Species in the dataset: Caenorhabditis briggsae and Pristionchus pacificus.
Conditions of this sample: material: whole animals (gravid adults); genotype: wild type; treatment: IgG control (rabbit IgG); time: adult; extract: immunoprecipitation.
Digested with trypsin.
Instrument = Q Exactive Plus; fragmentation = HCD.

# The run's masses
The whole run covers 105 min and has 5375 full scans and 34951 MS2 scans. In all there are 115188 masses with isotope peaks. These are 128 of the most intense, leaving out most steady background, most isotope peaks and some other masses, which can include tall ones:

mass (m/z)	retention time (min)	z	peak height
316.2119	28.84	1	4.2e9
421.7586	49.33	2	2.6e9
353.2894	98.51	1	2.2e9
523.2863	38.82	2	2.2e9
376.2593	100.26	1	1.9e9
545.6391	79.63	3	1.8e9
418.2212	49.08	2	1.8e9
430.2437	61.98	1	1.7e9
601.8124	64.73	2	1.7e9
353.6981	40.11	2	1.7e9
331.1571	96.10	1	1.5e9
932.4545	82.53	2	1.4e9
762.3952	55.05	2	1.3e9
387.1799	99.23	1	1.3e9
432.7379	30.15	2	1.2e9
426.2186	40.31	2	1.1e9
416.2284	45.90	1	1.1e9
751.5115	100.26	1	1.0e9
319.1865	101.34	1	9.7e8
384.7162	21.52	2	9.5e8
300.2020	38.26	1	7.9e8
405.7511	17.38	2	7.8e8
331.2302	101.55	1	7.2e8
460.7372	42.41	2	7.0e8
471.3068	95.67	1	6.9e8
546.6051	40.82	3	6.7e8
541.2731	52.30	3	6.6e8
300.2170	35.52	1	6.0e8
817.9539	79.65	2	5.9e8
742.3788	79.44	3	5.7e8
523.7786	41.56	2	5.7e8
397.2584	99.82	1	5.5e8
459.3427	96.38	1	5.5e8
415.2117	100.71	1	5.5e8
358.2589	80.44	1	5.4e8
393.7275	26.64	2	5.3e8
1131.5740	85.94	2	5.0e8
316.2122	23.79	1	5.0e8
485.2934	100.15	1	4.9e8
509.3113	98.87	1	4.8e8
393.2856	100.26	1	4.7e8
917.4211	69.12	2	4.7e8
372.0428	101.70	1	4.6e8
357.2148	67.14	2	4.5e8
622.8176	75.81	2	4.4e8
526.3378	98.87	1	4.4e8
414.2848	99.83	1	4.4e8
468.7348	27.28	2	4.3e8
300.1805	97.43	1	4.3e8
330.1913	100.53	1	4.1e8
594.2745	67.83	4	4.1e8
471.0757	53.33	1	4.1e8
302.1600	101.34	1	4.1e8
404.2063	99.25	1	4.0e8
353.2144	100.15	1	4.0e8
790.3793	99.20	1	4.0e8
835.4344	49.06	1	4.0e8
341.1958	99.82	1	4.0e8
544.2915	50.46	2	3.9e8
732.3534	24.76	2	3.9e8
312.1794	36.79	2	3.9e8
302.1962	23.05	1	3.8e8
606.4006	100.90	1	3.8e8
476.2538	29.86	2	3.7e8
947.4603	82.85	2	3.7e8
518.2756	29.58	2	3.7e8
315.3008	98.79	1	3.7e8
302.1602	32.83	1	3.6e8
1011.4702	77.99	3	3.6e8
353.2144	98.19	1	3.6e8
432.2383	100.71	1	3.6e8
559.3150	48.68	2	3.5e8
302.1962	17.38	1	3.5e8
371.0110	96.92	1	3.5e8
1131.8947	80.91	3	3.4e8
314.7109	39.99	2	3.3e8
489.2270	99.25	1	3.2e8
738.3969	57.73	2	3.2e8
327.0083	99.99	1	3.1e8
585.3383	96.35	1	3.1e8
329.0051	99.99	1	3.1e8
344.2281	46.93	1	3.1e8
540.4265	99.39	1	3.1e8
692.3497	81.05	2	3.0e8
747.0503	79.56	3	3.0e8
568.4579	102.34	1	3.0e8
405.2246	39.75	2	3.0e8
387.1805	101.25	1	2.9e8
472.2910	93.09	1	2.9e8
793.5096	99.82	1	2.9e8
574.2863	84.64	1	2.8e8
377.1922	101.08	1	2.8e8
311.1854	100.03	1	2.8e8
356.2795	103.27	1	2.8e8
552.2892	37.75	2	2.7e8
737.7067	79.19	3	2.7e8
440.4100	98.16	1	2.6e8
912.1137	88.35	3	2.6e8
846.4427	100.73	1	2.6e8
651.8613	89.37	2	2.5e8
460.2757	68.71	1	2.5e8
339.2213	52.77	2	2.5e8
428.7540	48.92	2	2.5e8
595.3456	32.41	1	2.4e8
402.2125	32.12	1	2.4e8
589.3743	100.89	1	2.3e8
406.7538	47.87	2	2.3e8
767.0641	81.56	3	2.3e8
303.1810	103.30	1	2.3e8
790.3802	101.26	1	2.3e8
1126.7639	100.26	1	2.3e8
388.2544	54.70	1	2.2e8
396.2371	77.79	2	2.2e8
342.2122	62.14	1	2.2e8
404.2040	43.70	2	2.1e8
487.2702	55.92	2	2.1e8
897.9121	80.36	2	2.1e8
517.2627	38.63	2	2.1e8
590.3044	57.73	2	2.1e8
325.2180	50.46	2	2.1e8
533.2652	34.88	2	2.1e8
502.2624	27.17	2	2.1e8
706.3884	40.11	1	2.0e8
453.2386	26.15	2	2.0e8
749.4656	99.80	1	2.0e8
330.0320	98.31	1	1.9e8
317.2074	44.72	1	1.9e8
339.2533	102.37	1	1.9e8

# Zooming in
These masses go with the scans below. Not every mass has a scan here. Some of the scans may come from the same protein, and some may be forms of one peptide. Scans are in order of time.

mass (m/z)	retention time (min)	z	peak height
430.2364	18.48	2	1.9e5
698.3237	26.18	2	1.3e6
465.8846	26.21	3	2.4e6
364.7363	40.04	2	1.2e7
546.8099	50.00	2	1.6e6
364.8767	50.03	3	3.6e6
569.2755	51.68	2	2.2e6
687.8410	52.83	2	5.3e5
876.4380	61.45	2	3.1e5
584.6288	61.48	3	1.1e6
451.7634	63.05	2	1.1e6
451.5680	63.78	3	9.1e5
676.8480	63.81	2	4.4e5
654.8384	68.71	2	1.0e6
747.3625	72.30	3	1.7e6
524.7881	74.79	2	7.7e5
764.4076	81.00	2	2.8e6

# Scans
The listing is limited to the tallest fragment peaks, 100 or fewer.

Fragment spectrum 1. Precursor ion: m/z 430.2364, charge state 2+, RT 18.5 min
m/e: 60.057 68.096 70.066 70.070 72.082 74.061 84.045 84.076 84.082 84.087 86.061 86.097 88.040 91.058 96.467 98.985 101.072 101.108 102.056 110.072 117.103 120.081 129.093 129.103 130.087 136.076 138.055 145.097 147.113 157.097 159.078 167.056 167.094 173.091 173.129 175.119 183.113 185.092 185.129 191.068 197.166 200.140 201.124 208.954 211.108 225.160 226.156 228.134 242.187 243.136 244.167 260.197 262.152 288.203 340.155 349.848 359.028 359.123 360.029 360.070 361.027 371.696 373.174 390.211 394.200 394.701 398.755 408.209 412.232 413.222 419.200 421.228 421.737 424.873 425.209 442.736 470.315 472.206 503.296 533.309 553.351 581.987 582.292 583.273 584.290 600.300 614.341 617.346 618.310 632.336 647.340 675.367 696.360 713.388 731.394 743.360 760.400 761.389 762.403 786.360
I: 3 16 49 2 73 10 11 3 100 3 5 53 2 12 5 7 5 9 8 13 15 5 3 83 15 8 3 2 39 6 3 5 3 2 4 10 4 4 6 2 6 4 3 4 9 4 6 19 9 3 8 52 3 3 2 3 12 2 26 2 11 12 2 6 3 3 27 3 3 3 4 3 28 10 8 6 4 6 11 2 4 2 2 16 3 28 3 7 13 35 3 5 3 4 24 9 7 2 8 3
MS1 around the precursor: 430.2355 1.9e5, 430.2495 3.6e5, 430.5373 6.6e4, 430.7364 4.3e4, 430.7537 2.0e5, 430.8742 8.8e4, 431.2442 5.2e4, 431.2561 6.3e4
Matched peaks:
  72.082 V immonium
  86.097 L/I immonium
  632.336 y5
  228.134 b2
  371.696 y6-H2O++
  84.045 E-H2O immonium
  503.296 y4
  175.119 y1
  211.108 b2-NH3
  743.360 y6-NH3
  102.056 E immonium
  760.400 y6
  390.211 y3
  101.072 Q immonium
  200.140 a2
  262.152 y2
  421.228 parent-H2O++
  340.155 b3-NH3
Best candidate: VQEIQSR - high, 99%
Protein: Vgln-1 (WBGene00273756, A0A2A6B6I8, Pristionchus pacificus)

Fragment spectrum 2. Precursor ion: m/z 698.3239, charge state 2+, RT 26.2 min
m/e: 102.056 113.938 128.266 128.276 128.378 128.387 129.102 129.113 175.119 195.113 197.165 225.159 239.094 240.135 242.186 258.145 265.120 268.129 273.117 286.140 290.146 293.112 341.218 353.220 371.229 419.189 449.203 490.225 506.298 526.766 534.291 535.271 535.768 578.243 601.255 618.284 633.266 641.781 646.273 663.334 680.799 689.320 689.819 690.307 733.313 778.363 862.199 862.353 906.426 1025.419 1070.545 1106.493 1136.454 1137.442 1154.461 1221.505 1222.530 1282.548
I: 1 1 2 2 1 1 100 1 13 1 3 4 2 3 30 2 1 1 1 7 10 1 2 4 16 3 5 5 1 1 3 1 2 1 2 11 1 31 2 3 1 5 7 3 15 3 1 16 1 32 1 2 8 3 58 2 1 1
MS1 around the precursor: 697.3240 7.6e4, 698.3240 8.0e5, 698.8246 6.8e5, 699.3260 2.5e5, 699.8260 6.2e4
Matched peaks:
  1154.461 y9
  1025.419 y8
  641.781 y10++
  242.186 b2
  862.353 y7
  371.229 b3
  733.313 y6
  175.119 y1
  618.284 y5
  290.146 y2
  1136.454 y9-H2O
  689.819 parent-H2O++ iso1
  689.320 parent-H2O++
  490.225 y4
  353.220 b3-H2O
  225.159 b2-NH3
  778.363 b6
  419.189 y3
  240.135 internal KE-H2O
  663.334 b5
  1137.442 y9-NH3
  534.291 b4
  601.255 y5-NH3
  1106.493 b9
  258.145 internal KE
  906.426 b7
  633.266 y10-NH3++
  129.113 R immonium
  1282.548 y10
  293.112 internal EY
  506.298 a4
  273.117 y2-NH3
  102.056 E immonium
  265.120 internal EY-CO
Best candidate: LKEYEDQAEDR - high, 99%
Protein: Vgln-1 (WBGene00273756, A0A2A6B6I8, Pristionchus pacificus)

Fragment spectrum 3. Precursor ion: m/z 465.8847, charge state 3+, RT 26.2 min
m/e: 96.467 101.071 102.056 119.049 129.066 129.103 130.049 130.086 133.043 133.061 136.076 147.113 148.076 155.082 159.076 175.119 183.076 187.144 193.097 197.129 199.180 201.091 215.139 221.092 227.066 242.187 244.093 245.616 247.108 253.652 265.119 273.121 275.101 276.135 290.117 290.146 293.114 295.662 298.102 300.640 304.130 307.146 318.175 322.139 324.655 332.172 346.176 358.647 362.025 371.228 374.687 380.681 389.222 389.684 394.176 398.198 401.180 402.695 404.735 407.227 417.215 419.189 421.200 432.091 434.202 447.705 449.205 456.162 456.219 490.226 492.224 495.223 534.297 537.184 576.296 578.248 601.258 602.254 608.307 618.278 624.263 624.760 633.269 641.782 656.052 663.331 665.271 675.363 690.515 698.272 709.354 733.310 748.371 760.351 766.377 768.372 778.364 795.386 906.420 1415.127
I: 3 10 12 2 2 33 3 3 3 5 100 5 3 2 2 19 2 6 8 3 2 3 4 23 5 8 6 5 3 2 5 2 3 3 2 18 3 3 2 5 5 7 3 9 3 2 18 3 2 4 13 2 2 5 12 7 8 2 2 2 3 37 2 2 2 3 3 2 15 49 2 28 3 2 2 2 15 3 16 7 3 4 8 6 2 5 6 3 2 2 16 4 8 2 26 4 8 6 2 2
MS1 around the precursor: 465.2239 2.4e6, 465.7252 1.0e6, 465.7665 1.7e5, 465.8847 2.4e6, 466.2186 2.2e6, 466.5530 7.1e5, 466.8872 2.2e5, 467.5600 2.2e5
Same neutral mass as scan 2, in a different charge state and at about the same time. Recurring here: scan 2's b7, y1, y2, y3, y4, y5, y6 and y10++.
Matched peaks:
  136.076 Y immonium
  490.226 y4
  419.189 y3
  175.119 y1
  290.146 y2
  601.258 y5-NH3
  102.056 E immonium
  101.071 Q immonium
  633.269 y10-NH3++
  778.364 b6
  242.187 b2
  401.180 y3-H2O
  618.278 y5
  641.782 y10++
  244.093 internal DQ
  389.684 b6++
  265.119 internal EY-CO
  300.640 y5-H2O++
  663.331 b5
  245.616 y4++
  733.310 y6
  371.228 b3
  293.114 internal EY
  358.647 y6-NH3++
  275.101 internal EY-H2O
  201.091 y3-H2O++
  534.297 b4
  273.121 y2-NH3
  906.420 b7
  760.351 b6-H2O
  537.184 internal EYED
  332.172 b5++
  380.681 b6-H2O++
Best candidate: LKEYEDQAEDR - high, 99%
Protein: Vgln-1 (WBGene00273756, A0A2A6B6I8, Pristionchus pacificus)
Looks chimeric with: YGTITSC(cam)K, charge 2, m/z 465.22; its peaks: y1 147.113, b2 221.092, y2 307.146, b3 322.139, y3 394.176, y4 495.223, y5 608.307, y6 709.354, y7 766.377

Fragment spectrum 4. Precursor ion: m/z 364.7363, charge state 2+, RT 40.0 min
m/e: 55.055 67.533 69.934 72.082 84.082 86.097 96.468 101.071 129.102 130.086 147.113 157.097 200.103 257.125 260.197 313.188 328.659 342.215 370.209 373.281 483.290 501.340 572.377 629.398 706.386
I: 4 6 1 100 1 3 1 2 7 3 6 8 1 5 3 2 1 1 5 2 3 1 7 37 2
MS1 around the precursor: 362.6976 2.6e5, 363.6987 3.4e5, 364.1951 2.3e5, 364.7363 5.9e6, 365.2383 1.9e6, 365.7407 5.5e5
Matched peaks:
  72.082 V immonium
  629.398 y6
  157.097 b2
  572.377 y5
  129.102 a2
  147.113 y1
  370.209 internal GAQL
  257.125 internal GAQ
  86.097 L/I immonium
  130.086 y1-NH3
  260.197 y2
  373.281 y3
  101.071 Q immonium
  313.188 internal AQL
  84.082 K-NH3 immonium
  200.103 internal AQ
  501.340 y4
Best candidate: VGAQLLK - high, 99%
Protein: Vgln-1 (WBGene00273756, A0A2A6B6I8, Pristionchus pacificus)

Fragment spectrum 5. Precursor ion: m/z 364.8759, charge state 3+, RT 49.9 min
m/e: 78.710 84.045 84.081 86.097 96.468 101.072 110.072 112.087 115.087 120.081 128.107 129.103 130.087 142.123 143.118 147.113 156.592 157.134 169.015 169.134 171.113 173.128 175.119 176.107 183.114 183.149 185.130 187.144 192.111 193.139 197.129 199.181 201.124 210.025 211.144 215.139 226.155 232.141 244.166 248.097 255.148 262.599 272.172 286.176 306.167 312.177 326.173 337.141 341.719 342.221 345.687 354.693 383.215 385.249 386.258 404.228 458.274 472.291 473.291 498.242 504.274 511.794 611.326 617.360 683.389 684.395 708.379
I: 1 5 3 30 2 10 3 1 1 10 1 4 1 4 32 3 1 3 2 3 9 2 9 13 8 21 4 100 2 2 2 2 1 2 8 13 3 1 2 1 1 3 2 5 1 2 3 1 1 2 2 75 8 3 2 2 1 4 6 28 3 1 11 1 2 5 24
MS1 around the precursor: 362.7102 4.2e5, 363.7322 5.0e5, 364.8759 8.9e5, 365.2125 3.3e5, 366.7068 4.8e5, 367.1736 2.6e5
Matched peaks:
  187.144 a2
  354.693 y6++
  143.118 internal AV-CO
  86.097 L/I immonium
  498.242 y4
  708.379 y6
  183.149 internal PI-CO
  215.139 b2
  611.326 y5
  175.119 y1
  171.113 internal AV
  383.215 y3
  211.144 internal PI
  286.176 b3
  185.130 internal IA
  385.249 b4
  110.072 H immonium
  157.134 internal IA-CO
  326.173 internal PID
  192.111 y3++
  404.228 y7++
  197.129 b2-H2O
  345.687 y6-H2O++
  312.177 y2
  112.087 R-NH3 immonium
  156.592 y2++
  306.167 y5++
Best candidate: TIAVPIDAHR - high, 99%
Protein: Vgln-1 (WBGene00273756, A0A2A6B6I8, Pristionchus pacificus)

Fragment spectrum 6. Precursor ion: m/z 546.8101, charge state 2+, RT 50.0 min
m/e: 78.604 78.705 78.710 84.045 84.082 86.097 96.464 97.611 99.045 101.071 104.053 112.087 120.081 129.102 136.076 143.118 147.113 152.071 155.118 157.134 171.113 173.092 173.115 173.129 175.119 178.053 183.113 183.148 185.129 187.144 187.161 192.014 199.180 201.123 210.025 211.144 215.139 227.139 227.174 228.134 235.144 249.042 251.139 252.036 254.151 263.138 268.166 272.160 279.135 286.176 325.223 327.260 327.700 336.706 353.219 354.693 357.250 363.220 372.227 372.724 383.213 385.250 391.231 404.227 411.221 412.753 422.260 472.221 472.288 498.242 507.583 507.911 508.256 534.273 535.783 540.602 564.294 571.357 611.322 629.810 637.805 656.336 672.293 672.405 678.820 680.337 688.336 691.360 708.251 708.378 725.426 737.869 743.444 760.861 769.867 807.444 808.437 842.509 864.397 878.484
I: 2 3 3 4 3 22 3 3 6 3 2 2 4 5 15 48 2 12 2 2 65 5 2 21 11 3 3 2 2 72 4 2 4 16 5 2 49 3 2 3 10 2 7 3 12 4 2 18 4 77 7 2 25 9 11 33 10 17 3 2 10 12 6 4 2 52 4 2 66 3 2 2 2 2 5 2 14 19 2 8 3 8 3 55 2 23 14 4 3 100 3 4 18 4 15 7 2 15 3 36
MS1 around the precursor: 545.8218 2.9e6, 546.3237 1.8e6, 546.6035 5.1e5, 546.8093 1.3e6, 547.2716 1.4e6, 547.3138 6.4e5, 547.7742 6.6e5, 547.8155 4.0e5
The same neutral mass as scan 5, at another charge and at about the same time. Recurring here: scan 5's b3, y1, y3, y4, y5, y6, y6++ and y7++.
Matched peaks:
  708.378 y6
  286.176 b3
  187.144 a2
  215.139 b2
  878.484 y8
  354.693 y6++
  86.097 L/I immonium
  175.119 y1
  383.213 y3
  807.444 y7
  404.227 y7++
  498.242 y4
  268.166 b3-H2O
  611.322 y5
  112.087 R-NH3 immonium
Best candidate: TIAVPIDAHR - high, 99%
Protein: Vgln-1 (WBGene00273756, A0A2A6B6I8, Pristionchus pacificus)

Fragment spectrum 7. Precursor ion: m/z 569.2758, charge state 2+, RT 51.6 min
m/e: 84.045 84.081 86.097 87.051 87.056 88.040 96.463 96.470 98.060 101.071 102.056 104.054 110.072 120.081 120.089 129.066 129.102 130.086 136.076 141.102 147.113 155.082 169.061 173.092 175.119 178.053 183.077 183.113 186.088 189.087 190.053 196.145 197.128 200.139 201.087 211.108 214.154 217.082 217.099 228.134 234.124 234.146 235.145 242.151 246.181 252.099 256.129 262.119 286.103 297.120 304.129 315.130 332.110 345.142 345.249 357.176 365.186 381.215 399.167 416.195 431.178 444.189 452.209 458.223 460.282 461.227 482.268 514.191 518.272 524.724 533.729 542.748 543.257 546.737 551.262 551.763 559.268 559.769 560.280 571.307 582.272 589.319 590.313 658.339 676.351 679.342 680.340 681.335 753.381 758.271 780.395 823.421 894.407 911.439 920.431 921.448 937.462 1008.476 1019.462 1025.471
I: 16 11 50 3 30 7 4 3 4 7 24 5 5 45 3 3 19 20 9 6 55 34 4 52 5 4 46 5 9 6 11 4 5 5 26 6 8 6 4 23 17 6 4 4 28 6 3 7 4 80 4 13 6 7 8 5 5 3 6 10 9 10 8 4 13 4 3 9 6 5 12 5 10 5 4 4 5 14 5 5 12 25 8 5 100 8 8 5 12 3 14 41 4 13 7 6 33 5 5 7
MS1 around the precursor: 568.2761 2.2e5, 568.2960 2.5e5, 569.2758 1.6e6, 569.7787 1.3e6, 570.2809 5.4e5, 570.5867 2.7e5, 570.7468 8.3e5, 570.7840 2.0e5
Matched peaks:
  676.351 y6
  297.120 b3-H2O
  147.113 y1
  173.092 a2
  183.077 b2-H2O
  120.081 F immonium
  823.421 y7
  937.462 y8
  87.056 N immonium
  246.181 y2
  201.087 b2
  589.319 y5
  102.056 a1
  130.086 y1-NH3
  129.102 y1-H2O
  234.124 internal NF-CO
  84.045 E-H2O immonium
  315.130 b3
  84.081 K-NH3 immonium
  444.189 b4-H2O
  186.088 internal AN
  431.178 internal SEDV
  345.249 y3
  920.431 y8-NH3
  262.119 internal NF
  88.040 D immonium
  189.087 internal SE-CO
  217.082 internal SE
  332.110 internal SED
  571.307 y5-H2O
  658.339 y6-H2O
Best candidate: EANFSEDVVK - high, 99%
Protein: Vgln-1 (WBGene00273756, A0A2A6B6I8, Pristionchus pacificus)

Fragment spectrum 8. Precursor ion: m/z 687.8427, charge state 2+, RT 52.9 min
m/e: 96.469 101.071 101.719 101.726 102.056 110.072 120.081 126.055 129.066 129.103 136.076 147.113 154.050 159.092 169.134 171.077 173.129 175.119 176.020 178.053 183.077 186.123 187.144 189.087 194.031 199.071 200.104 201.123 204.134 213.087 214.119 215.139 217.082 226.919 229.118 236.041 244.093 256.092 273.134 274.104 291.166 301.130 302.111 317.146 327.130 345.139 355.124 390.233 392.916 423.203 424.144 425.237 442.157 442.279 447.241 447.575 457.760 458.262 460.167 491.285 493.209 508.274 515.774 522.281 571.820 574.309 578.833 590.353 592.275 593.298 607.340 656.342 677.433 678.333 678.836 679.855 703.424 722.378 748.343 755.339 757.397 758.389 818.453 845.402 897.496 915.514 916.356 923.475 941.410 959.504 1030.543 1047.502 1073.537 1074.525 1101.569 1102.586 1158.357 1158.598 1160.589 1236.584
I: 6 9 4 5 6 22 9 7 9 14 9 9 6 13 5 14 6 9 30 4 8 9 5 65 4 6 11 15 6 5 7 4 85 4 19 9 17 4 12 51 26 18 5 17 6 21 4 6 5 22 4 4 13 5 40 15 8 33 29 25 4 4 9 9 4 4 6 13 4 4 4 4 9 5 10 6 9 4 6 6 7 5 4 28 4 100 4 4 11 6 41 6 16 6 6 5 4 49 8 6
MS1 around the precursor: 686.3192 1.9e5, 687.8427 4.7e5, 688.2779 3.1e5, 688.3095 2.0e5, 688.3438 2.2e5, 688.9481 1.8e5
Matched peaks:
  915.514 y9
  217.082 b2
  189.087 a2
  274.104 b3
  1158.598 y12
  1030.543 y10
  458.262 y9++
  460.167 b5
  291.166 y3
  491.285 y5
  345.139 b4
  229.118 internal DL
  244.093 internal GAD
  317.146 a4
  201.123 internal VT
  129.103 y1-H2O
  442.157 b5-H2O
  590.353 y6
  678.836 parent-H2O++
  703.424 y7
  147.113 y1
  129.066 internal GA
  186.123 y2-H2O
  515.774 y10++
  101.071 internal GA-CO
  1101.569 y11
  173.129 internal VT-CO
  327.130 b4-H2O
  204.134 y2
  102.056 E immonium
  390.233 y4
  199.071 b2-H2O
  213.087 internal DP
  818.453 y8
  256.092 b3-H2O
  425.237 internal PDLV
  897.496 y9-H2O
Best candidate: SEGADPDLVTVSGK - high, 99%
Protein: Vgln-1 (WBGene00273756, A0A2A6B6I8, Pristionchus pacificus)

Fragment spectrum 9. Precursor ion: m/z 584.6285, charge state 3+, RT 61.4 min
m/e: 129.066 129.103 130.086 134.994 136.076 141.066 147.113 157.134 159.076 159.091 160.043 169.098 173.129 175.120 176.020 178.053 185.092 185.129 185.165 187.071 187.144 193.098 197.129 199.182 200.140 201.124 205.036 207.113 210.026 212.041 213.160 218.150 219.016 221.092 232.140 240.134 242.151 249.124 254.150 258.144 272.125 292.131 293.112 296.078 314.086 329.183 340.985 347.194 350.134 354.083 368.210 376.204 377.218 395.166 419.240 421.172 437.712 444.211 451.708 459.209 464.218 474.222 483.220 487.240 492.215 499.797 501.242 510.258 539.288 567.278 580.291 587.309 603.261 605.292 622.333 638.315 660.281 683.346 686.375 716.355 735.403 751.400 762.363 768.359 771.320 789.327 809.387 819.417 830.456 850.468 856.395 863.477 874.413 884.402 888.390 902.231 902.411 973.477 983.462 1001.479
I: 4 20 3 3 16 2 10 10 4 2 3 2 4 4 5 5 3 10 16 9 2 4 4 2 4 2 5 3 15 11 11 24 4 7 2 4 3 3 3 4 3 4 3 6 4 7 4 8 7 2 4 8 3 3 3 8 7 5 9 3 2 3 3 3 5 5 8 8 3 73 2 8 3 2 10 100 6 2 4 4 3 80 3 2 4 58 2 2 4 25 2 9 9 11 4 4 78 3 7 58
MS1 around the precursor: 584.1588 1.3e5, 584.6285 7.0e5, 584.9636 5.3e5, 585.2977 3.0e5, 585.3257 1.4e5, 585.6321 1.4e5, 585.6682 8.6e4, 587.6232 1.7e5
Matched peaks:
  638.315 y6
  751.400 y7
  902.411 b8
  567.278 y5
  789.327 b7
  1001.479 b9
  850.468 y8
  218.150 y2
  129.103 y1-H2O
  185.165 internal IV-CO
  136.076 Y immonium
  884.402 b8-H2O
  213.160 internal IV
  147.113 y1
  185.129 internal IA
  157.134 internal IA-CO
  187.071 b2
  874.413 a8
  451.708 b8++
  501.242 b9++
  347.194 y3
  376.204 y7++
  421.172 internal AGYE
  510.258 y4
  221.092 internal GY
  350.134 internal GYE
  983.462 b9-H2O
  329.183 y3-H2O
  660.281 b6
  444.211 b4
  292.131 internal AGY
  200.140 y2-H2O
  240.134 internal EK-H2O
  193.098 internal GY-CO
  129.066 internal AG
  771.320 b7-H2O
  258.144 internal EK
  159.076 a2
  130.086 y1-NH3
  242.151 internal IAG
  459.209 internal TDEI
  395.166 b7++
  293.112 internal YE
  474.222 internal EKTD
  201.124 y2-NH3
Best candidate: GEEKTDEIVIAGYEAK - high, 99%
Protein: Vgln-1 (WBGene00273756, A0A2A6B6I8, Pristionchus pacificus)

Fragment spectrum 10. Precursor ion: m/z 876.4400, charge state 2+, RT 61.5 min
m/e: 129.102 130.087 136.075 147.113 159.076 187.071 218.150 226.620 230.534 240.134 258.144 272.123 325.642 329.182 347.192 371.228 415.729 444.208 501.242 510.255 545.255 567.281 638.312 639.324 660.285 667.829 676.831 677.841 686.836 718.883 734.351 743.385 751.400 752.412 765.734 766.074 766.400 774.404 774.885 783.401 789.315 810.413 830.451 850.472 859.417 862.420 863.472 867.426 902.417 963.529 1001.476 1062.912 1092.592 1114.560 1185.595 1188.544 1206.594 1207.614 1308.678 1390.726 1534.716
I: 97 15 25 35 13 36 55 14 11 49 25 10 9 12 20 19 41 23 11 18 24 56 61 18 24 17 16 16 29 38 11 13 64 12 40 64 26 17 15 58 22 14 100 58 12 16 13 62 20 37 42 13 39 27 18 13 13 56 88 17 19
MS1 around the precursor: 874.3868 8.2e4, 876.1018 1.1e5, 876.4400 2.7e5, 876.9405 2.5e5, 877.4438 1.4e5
The same neutral mass as scan 9, at another charge and at about the same time. The peaks in common include that scan's y1, y2, y3, y4, y5, y6, y7 and y8.
Matched peaks:
  129.102 y1-H2O
  1308.678 y12
  751.400 y7
  867.426 parent-H2O++
  638.312 y6
  850.472 y8
  783.401 y14++
  567.281 y5
  1207.614 y11
  218.150 y2
  240.134 internal EK-H2O
  1001.476 b9
  1092.592 y10
  718.883 y13++
  187.071 b2
  147.113 y1
  1114.560 b10
  258.144 internal EK
  136.075 Y immonium
  545.255 b5
  660.285 b6
  444.208 b4
  347.192 y3
  902.417 b8
  1534.716 b14
  510.255 y4
  1185.595 b11
  774.404 y14-H2O++
  130.087 y1-NH3
  774.885 y14-NH3++
  159.076 a2
  329.182 y3-H2O
  501.242 b9++
Best candidate: GEEKTDEIVIAGYEAK - high, 99%
Protein: Vgln-1 (WBGene00273756, A0A2A6B6I8, Pristionchus pacificus)

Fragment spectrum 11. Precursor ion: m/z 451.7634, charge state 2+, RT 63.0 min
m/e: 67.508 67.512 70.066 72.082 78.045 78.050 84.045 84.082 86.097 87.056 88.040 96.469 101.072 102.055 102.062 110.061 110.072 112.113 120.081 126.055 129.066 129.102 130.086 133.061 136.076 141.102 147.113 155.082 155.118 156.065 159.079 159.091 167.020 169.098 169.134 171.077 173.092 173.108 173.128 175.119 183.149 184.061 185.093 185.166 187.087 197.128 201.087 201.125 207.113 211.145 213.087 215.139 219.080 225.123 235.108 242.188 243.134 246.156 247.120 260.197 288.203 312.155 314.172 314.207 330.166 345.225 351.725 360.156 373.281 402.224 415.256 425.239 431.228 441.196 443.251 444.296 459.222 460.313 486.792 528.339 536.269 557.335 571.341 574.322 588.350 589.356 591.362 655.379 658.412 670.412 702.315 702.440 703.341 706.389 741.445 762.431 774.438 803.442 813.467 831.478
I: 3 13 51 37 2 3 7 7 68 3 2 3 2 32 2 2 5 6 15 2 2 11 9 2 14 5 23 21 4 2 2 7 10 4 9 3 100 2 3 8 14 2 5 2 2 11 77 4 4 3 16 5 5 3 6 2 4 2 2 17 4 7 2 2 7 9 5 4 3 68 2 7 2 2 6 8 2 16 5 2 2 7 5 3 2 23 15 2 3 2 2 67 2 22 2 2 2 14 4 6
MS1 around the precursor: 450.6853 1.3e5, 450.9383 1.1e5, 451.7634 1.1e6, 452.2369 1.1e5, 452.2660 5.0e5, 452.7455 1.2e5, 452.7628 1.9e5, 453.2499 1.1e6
Matched peaks:
  173.092 a2
  201.087 b2
  86.097 L/I immonium
  702.440 y6
  102.055 E immonium
  147.113 y1
  589.356 y5
  260.197 y2
  460.313 y4
  129.102 y1-H2O
  130.086 y1-NH3
  84.045 E-H2O immonium
  84.082 K-NH3 immonium
  330.166 internal LES
  312.155 internal LES-H2O
  831.478 y7
  443.251 parent-NH3++
  351.725 y6++
  215.139 internal EL-CO
  571.341 y5-H2O
  243.134 internal EL
  813.467 y7-H2O
  201.125 internal SI
  225.123 internal EL-H2O
  373.281 y3
  173.128 internal SI-CO
  314.172 b3
  314.207 internal SII
  242.188 y2-H2O
Best candidate: AELESIIK - high, 99%
Protein: Vgln-1 (WBGene00273756, A0A2A6B6I8, Pristionchus pacificus)

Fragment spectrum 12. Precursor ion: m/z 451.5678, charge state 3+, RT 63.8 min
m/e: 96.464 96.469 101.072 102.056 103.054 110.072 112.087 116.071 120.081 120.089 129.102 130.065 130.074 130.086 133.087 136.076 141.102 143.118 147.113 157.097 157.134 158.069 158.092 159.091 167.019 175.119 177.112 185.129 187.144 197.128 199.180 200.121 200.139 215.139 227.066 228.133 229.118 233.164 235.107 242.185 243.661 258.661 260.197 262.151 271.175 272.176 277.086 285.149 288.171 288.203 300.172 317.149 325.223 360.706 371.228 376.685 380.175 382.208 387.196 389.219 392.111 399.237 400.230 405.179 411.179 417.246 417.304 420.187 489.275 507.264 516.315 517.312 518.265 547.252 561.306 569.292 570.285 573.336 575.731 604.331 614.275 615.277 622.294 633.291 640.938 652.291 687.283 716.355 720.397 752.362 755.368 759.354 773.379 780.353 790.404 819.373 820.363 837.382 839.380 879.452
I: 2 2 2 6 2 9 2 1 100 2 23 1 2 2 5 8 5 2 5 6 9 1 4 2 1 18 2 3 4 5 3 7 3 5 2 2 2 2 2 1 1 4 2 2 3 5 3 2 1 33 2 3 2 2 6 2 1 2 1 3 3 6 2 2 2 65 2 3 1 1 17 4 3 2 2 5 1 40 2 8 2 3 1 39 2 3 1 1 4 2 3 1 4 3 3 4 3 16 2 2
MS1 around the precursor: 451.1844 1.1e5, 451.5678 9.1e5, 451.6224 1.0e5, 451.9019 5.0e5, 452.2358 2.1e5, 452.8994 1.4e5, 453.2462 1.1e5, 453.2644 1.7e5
Matched peaks:
  120.081 F immonium
  417.246 y3
  573.336 y5
  633.291 b5
  288.203 y2
  129.102 internal GV-CO
  175.119 y1
  516.315 y4
  837.382 b7
  200.121 y3-H2O++
  399.237 y3-H2O
  157.097 internal GV
  102.056 E immonium
  569.292 b5-CH4SO
  258.661 y4++
  819.373 b7-H2O
  773.379 b7-CH4SO
  158.092 y1-NH3
  317.149 b5++
  518.265 b4
  820.363 b7-NH3
  780.353 b6
  615.277 b5-H2O
  271.175 y2-NH3
  392.111 internal M(ox)ED
  277.086 internal M(ox)E
  389.219 b3
  325.223 b3-CH4SO
  752.362 a6
  112.087 R-NH3 immonium
  360.706 y6++
  229.118 internal VE
  547.252 y9-H2O++
  242.185 b2
Best candidate: KLM(ox)EDFGVEIR - high, 99%
Protein: Vgln-1 (WBGene00273756, A0A2A6B6I8, Pristionchus pacificus)

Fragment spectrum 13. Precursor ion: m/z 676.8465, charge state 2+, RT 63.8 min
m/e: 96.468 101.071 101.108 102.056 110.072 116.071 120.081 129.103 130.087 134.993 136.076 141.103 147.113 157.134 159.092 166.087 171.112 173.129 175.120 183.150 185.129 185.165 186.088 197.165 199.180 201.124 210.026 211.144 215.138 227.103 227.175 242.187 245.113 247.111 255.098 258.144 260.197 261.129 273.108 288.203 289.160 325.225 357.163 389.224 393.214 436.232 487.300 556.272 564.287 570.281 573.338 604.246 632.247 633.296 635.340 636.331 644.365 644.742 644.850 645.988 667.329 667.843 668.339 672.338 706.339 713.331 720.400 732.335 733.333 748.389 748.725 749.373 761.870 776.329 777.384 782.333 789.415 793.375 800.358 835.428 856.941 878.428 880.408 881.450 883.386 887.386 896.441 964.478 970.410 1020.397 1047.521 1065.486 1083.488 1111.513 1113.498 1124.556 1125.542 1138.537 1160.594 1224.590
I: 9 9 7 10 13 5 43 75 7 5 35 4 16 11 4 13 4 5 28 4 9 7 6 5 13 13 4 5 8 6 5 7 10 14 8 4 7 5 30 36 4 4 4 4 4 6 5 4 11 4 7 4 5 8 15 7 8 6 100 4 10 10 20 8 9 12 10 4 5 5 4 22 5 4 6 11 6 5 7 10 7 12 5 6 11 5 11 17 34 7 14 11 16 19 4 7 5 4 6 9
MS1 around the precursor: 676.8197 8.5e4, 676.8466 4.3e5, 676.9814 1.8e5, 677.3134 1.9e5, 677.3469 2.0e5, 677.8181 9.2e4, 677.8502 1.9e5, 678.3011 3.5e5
The same neutral mass as scan 12, in a different charge state and at about the same time. The peaks in common include scan 12's b2, b3, b5, y1, y2 and y5.
Matched peaks:
  644.850 parent-CH4SO++
  120.081 F immonium
  288.203 y2
  175.120 y1
  668.339 parent-NH3++
  1111.513 y9
  964.478 y8
  1065.486 b9
  835.428 y7
  102.056 E immonium
  720.400 y6
  667.843 parent-H2O++
  1224.590 y10
  633.296 b5
  101.108 a1
  242.187 b2
  573.338 y5
  1160.594 y10-CH4SO
  325.225 b3-CH4SO
  389.224 b3
Best candidate: KLM(ox)EDFGVEIR - high, 99%
Protein: Vgln-1 (WBGene00273756, A0A2A6B6I8, Pristionchus pacificus)

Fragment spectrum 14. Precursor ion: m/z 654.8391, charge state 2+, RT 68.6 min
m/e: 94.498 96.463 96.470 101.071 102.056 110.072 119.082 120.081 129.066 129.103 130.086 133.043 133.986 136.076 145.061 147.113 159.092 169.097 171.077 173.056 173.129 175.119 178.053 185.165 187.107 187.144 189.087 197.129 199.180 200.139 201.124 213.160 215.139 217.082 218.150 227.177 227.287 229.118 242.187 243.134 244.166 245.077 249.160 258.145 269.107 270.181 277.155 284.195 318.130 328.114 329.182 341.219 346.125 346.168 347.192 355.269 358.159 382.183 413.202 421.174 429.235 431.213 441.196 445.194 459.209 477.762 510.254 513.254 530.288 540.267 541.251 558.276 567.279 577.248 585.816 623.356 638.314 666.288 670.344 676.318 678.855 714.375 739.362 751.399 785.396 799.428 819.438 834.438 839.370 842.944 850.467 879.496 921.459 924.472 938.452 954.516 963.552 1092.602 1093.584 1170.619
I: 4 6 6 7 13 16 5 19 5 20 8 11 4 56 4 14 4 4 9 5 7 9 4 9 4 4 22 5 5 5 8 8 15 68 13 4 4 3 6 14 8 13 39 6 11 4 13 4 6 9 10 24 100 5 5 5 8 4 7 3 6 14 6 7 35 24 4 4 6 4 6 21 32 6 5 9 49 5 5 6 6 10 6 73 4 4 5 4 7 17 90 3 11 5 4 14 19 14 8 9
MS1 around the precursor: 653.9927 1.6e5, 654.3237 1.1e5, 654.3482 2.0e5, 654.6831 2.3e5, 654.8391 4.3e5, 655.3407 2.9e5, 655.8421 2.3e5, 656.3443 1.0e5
Relative to scan 9, this peptide measures about 443.20 Da lighter. Shared peaks include that scan's y1, y2, y3, y4, y5, y6, y7 and y8. Shifted by that mass: scan 9's b6 to 217.082 (b2 here), b7 to 346.125 (b3 here), b8 to 459.209 (b4 here), b9 to 558.276 (b5 here).
Matched peaks:
  346.125 b3
  850.467 y8
  751.399 y7
  217.082 b2
  136.076 Y immonium
  638.314 y6
  459.209 b4
  567.279 y5
  341.219 internal VIAG
  189.087 a2
  558.276 b5
  129.103 y1-H2O
  963.552 y9
  215.139 internal EI-CO
  1092.602 y10
  147.113 y1
  243.134 internal EI
  431.213 a4
  245.077 internal DE
  218.150 y2
  102.056 E immonium
  329.182 y3-H2O
  185.165 internal IV-CO
  328.114 b3-H2O
  213.160 internal IV
  358.159 internal DEI
  130.086 y1-NH3
  201.124 y2-NH3
  101.071 internal AG-CO
  441.196 b4-H2O
  318.130 a3
  347.192 y3
  200.139 y2-H2O
  129.066 internal AG
  540.267 b5-H2O
  510.254 y4
  284.195 internal VIA
  421.174 internal AGYE
Best candidate: TDEIVIAGYEAK - high, 99%
Protein: Vgln-1 (WBGene00273756, A0A2A6B6I8, Pristionchus pacificus)

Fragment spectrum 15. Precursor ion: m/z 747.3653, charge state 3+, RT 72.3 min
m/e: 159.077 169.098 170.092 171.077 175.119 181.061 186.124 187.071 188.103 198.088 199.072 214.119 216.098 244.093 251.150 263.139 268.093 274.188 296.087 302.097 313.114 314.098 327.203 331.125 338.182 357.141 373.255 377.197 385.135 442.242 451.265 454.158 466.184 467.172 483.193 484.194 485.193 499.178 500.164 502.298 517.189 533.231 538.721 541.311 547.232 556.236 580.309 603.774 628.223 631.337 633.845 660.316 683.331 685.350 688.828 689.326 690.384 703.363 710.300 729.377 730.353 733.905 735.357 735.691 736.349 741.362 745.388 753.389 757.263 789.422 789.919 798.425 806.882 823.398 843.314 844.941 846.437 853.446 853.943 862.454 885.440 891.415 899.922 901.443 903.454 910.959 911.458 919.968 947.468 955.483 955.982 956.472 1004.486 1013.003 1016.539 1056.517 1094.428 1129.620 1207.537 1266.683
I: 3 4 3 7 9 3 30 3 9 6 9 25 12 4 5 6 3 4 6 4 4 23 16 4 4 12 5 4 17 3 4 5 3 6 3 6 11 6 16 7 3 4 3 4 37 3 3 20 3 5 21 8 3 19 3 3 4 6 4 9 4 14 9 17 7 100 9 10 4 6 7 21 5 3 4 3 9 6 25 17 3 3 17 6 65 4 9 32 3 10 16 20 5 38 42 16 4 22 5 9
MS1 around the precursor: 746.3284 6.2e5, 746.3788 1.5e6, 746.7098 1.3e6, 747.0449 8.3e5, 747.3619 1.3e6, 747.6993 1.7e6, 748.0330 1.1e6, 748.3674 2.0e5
Matched peaks:
  741.362 parent-H2O+++
  903.454 y8
  1016.539 y9
  1013.003 y18++
  547.232 b10-H2O++
  919.968 y16++
  853.943 y15-NH3++
  314.098 b3-NH3
  1129.620 y10
  798.425 y14++
  633.845 y11++
  603.774 b11-H2O++
  385.135 b4-NH3
  862.454 y15++
  1056.517 y19++
  955.982 y17++ iso1
  500.164 b5-NH3
  733.905 y13++
  216.098 b2
  955.483 y17++
  175.119 y1
  1266.683 y11
  846.437 y7
  199.072 b2-NH3
  745.388 y6
  188.103 a2
  911.458 y16-NH3++
  660.316 b12-H2O++
  502.298 y4
  789.919 y14-NH3++
  499.178 b5-H2O
  853.446 y15-H2O++
  789.422 y14-H2O++
  198.088 b2-H2O
  251.150 internal IH
  631.337 y5
  1004.486 y18-NH3++
  1207.537 b11-NH3
  373.255 y3
  1094.428 b10-NH3
  302.097 internal DAD
  757.263 b7-NH3
  313.114 b3-H2O
  843.314 b8-H2O
  690.384 y12++
  244.093 internal DQ
  910.959 y16-H2O++
  338.182 internal SIH
  274.188 y2
  451.265 internal SIHL
  331.125 b3
  187.071 internal DA
  628.223 b6-NH3
  885.440 y8-H2O
  517.189 b5
  159.077 internal GT
  556.236 b10++
  689.326 b13-NH3++
  688.828 b13-H2O++
Best candidate: QSDADQESIHLLGTNEEVVR - high, 99%
Protein: Vgln-1 (WBGene00273756, A0A2A6B6I8, Pristionchus pacificus)

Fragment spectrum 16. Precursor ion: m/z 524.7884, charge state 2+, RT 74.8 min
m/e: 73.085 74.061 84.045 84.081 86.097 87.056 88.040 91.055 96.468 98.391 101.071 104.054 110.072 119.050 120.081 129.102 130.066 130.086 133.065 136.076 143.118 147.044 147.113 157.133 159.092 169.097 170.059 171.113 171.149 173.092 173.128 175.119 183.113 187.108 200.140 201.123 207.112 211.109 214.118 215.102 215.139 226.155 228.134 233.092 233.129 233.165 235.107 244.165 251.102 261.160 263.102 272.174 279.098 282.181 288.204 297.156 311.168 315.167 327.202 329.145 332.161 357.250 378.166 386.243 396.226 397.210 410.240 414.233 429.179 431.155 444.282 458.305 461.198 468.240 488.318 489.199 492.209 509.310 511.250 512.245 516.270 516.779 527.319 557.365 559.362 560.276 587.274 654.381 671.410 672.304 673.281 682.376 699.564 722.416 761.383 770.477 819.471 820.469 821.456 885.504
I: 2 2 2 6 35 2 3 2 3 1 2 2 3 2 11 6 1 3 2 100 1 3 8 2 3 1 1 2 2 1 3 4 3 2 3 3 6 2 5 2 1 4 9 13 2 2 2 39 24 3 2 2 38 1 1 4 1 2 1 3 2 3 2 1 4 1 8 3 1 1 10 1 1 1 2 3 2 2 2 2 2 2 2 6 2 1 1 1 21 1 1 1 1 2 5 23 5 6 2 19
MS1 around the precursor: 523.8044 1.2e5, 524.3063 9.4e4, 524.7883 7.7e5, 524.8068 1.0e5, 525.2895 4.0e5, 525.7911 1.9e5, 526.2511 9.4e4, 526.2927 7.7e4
Matched peaks:
  136.076 Y immonium
  244.165 y2
  279.098 b2
  86.097 L/I immonium
  251.102 a2
  770.477 y7
  671.410 y6
  885.504 y8
  444.282 y4
  228.134 internal NI
  147.113 y1
  557.365 y5
  84.081 K-NH3 immonium
  129.102 y1-H2O
  214.118 internal VN
  226.155 y2-H2O
  297.156 internal NIS-H2O
  357.250 y3
  201.123 internal IS
  183.113 internal IS-H2O
  414.233 internal VNIS
  173.128 internal IS-CO
  200.140 internal NI-CO
  329.145 internal DVN
  130.086 y1-NH3
  88.040 D immonium
  215.102 internal DV
  378.166 b3
  492.209 b4
  187.108 internal DV-CO
  315.167 internal NIS
  516.270 parent-NH3++
  87.056 N immonium
  327.202 y6-H2O++
  654.381 y6-NH3
Best candidate: YDVNISLPK - high, 99%
Protein: Vgln-1 (WBGene00273756, A0A2A6B6I8, Pristionchus pacificus)

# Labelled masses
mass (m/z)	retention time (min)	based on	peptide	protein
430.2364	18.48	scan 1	VQEIQSR	Vgln-1 (A0A2A6B6I8)
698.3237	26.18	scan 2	LKEYEDQAEDR	Vgln-1 (A0A2A6B6I8)
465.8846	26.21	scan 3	LKEYEDQAEDR	Vgln-1 (A0A2A6B6I8)
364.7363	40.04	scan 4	VGAQLLK	Vgln-1 (A0A2A6B6I8)
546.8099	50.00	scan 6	TIAVPIDAHR	Vgln-1 (A0A2A6B6I8)
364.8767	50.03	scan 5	TIAVPIDAHR	Vgln-1 (A0A2A6B6I8)
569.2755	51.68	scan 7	EANFSEDVVK	Vgln-1 (A0A2A6B6I8)
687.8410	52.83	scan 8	SEGADPDLVTVSGK	Vgln-1 (A0A2A6B6I8)
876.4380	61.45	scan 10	GEEKTDEIVIAGYEAK	Vgln-1 (A0A2A6B6I8)
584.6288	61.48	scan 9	GEEKTDEIVIAGYEAK	Vgln-1 (A0A2A6B6I8)
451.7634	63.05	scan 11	AELESIIK	Vgln-1 (A0A2A6B6I8)
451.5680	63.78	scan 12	KLM(ox)EDFGVEIR	Vgln-1 (A0A2A6B6I8)
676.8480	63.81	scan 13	KLM(ox)EDFGVEIR	Vgln-1 (A0A2A6B6I8)
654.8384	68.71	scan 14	TDEIVIAGYEAK	Vgln-1 (A0A2A6B6I8)
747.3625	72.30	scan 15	QSDADQESIHLLGTNEEVVR	Vgln-1 (A0A2A6B6I8)
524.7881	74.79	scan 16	YDVNISLPK	Vgln-1 (A0A2A6B6I8)
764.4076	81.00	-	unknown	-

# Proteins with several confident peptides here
- Scans 1, 2, 3, 4, 5, 6, 7, 8, 9, 10, 11, 12, 13, 14, 15 and 16: 12 peptides of Vgln-1 (WBGene00273756, A0A2A6B6I8, Pristionchus pacificus). These scans cover residues 694-703, 736-755, 758-765, 788-794, 867-873, 938-947, 1000-1010, 1044-1068, 1111-1121 and 1125-1138 of its 1225 residues.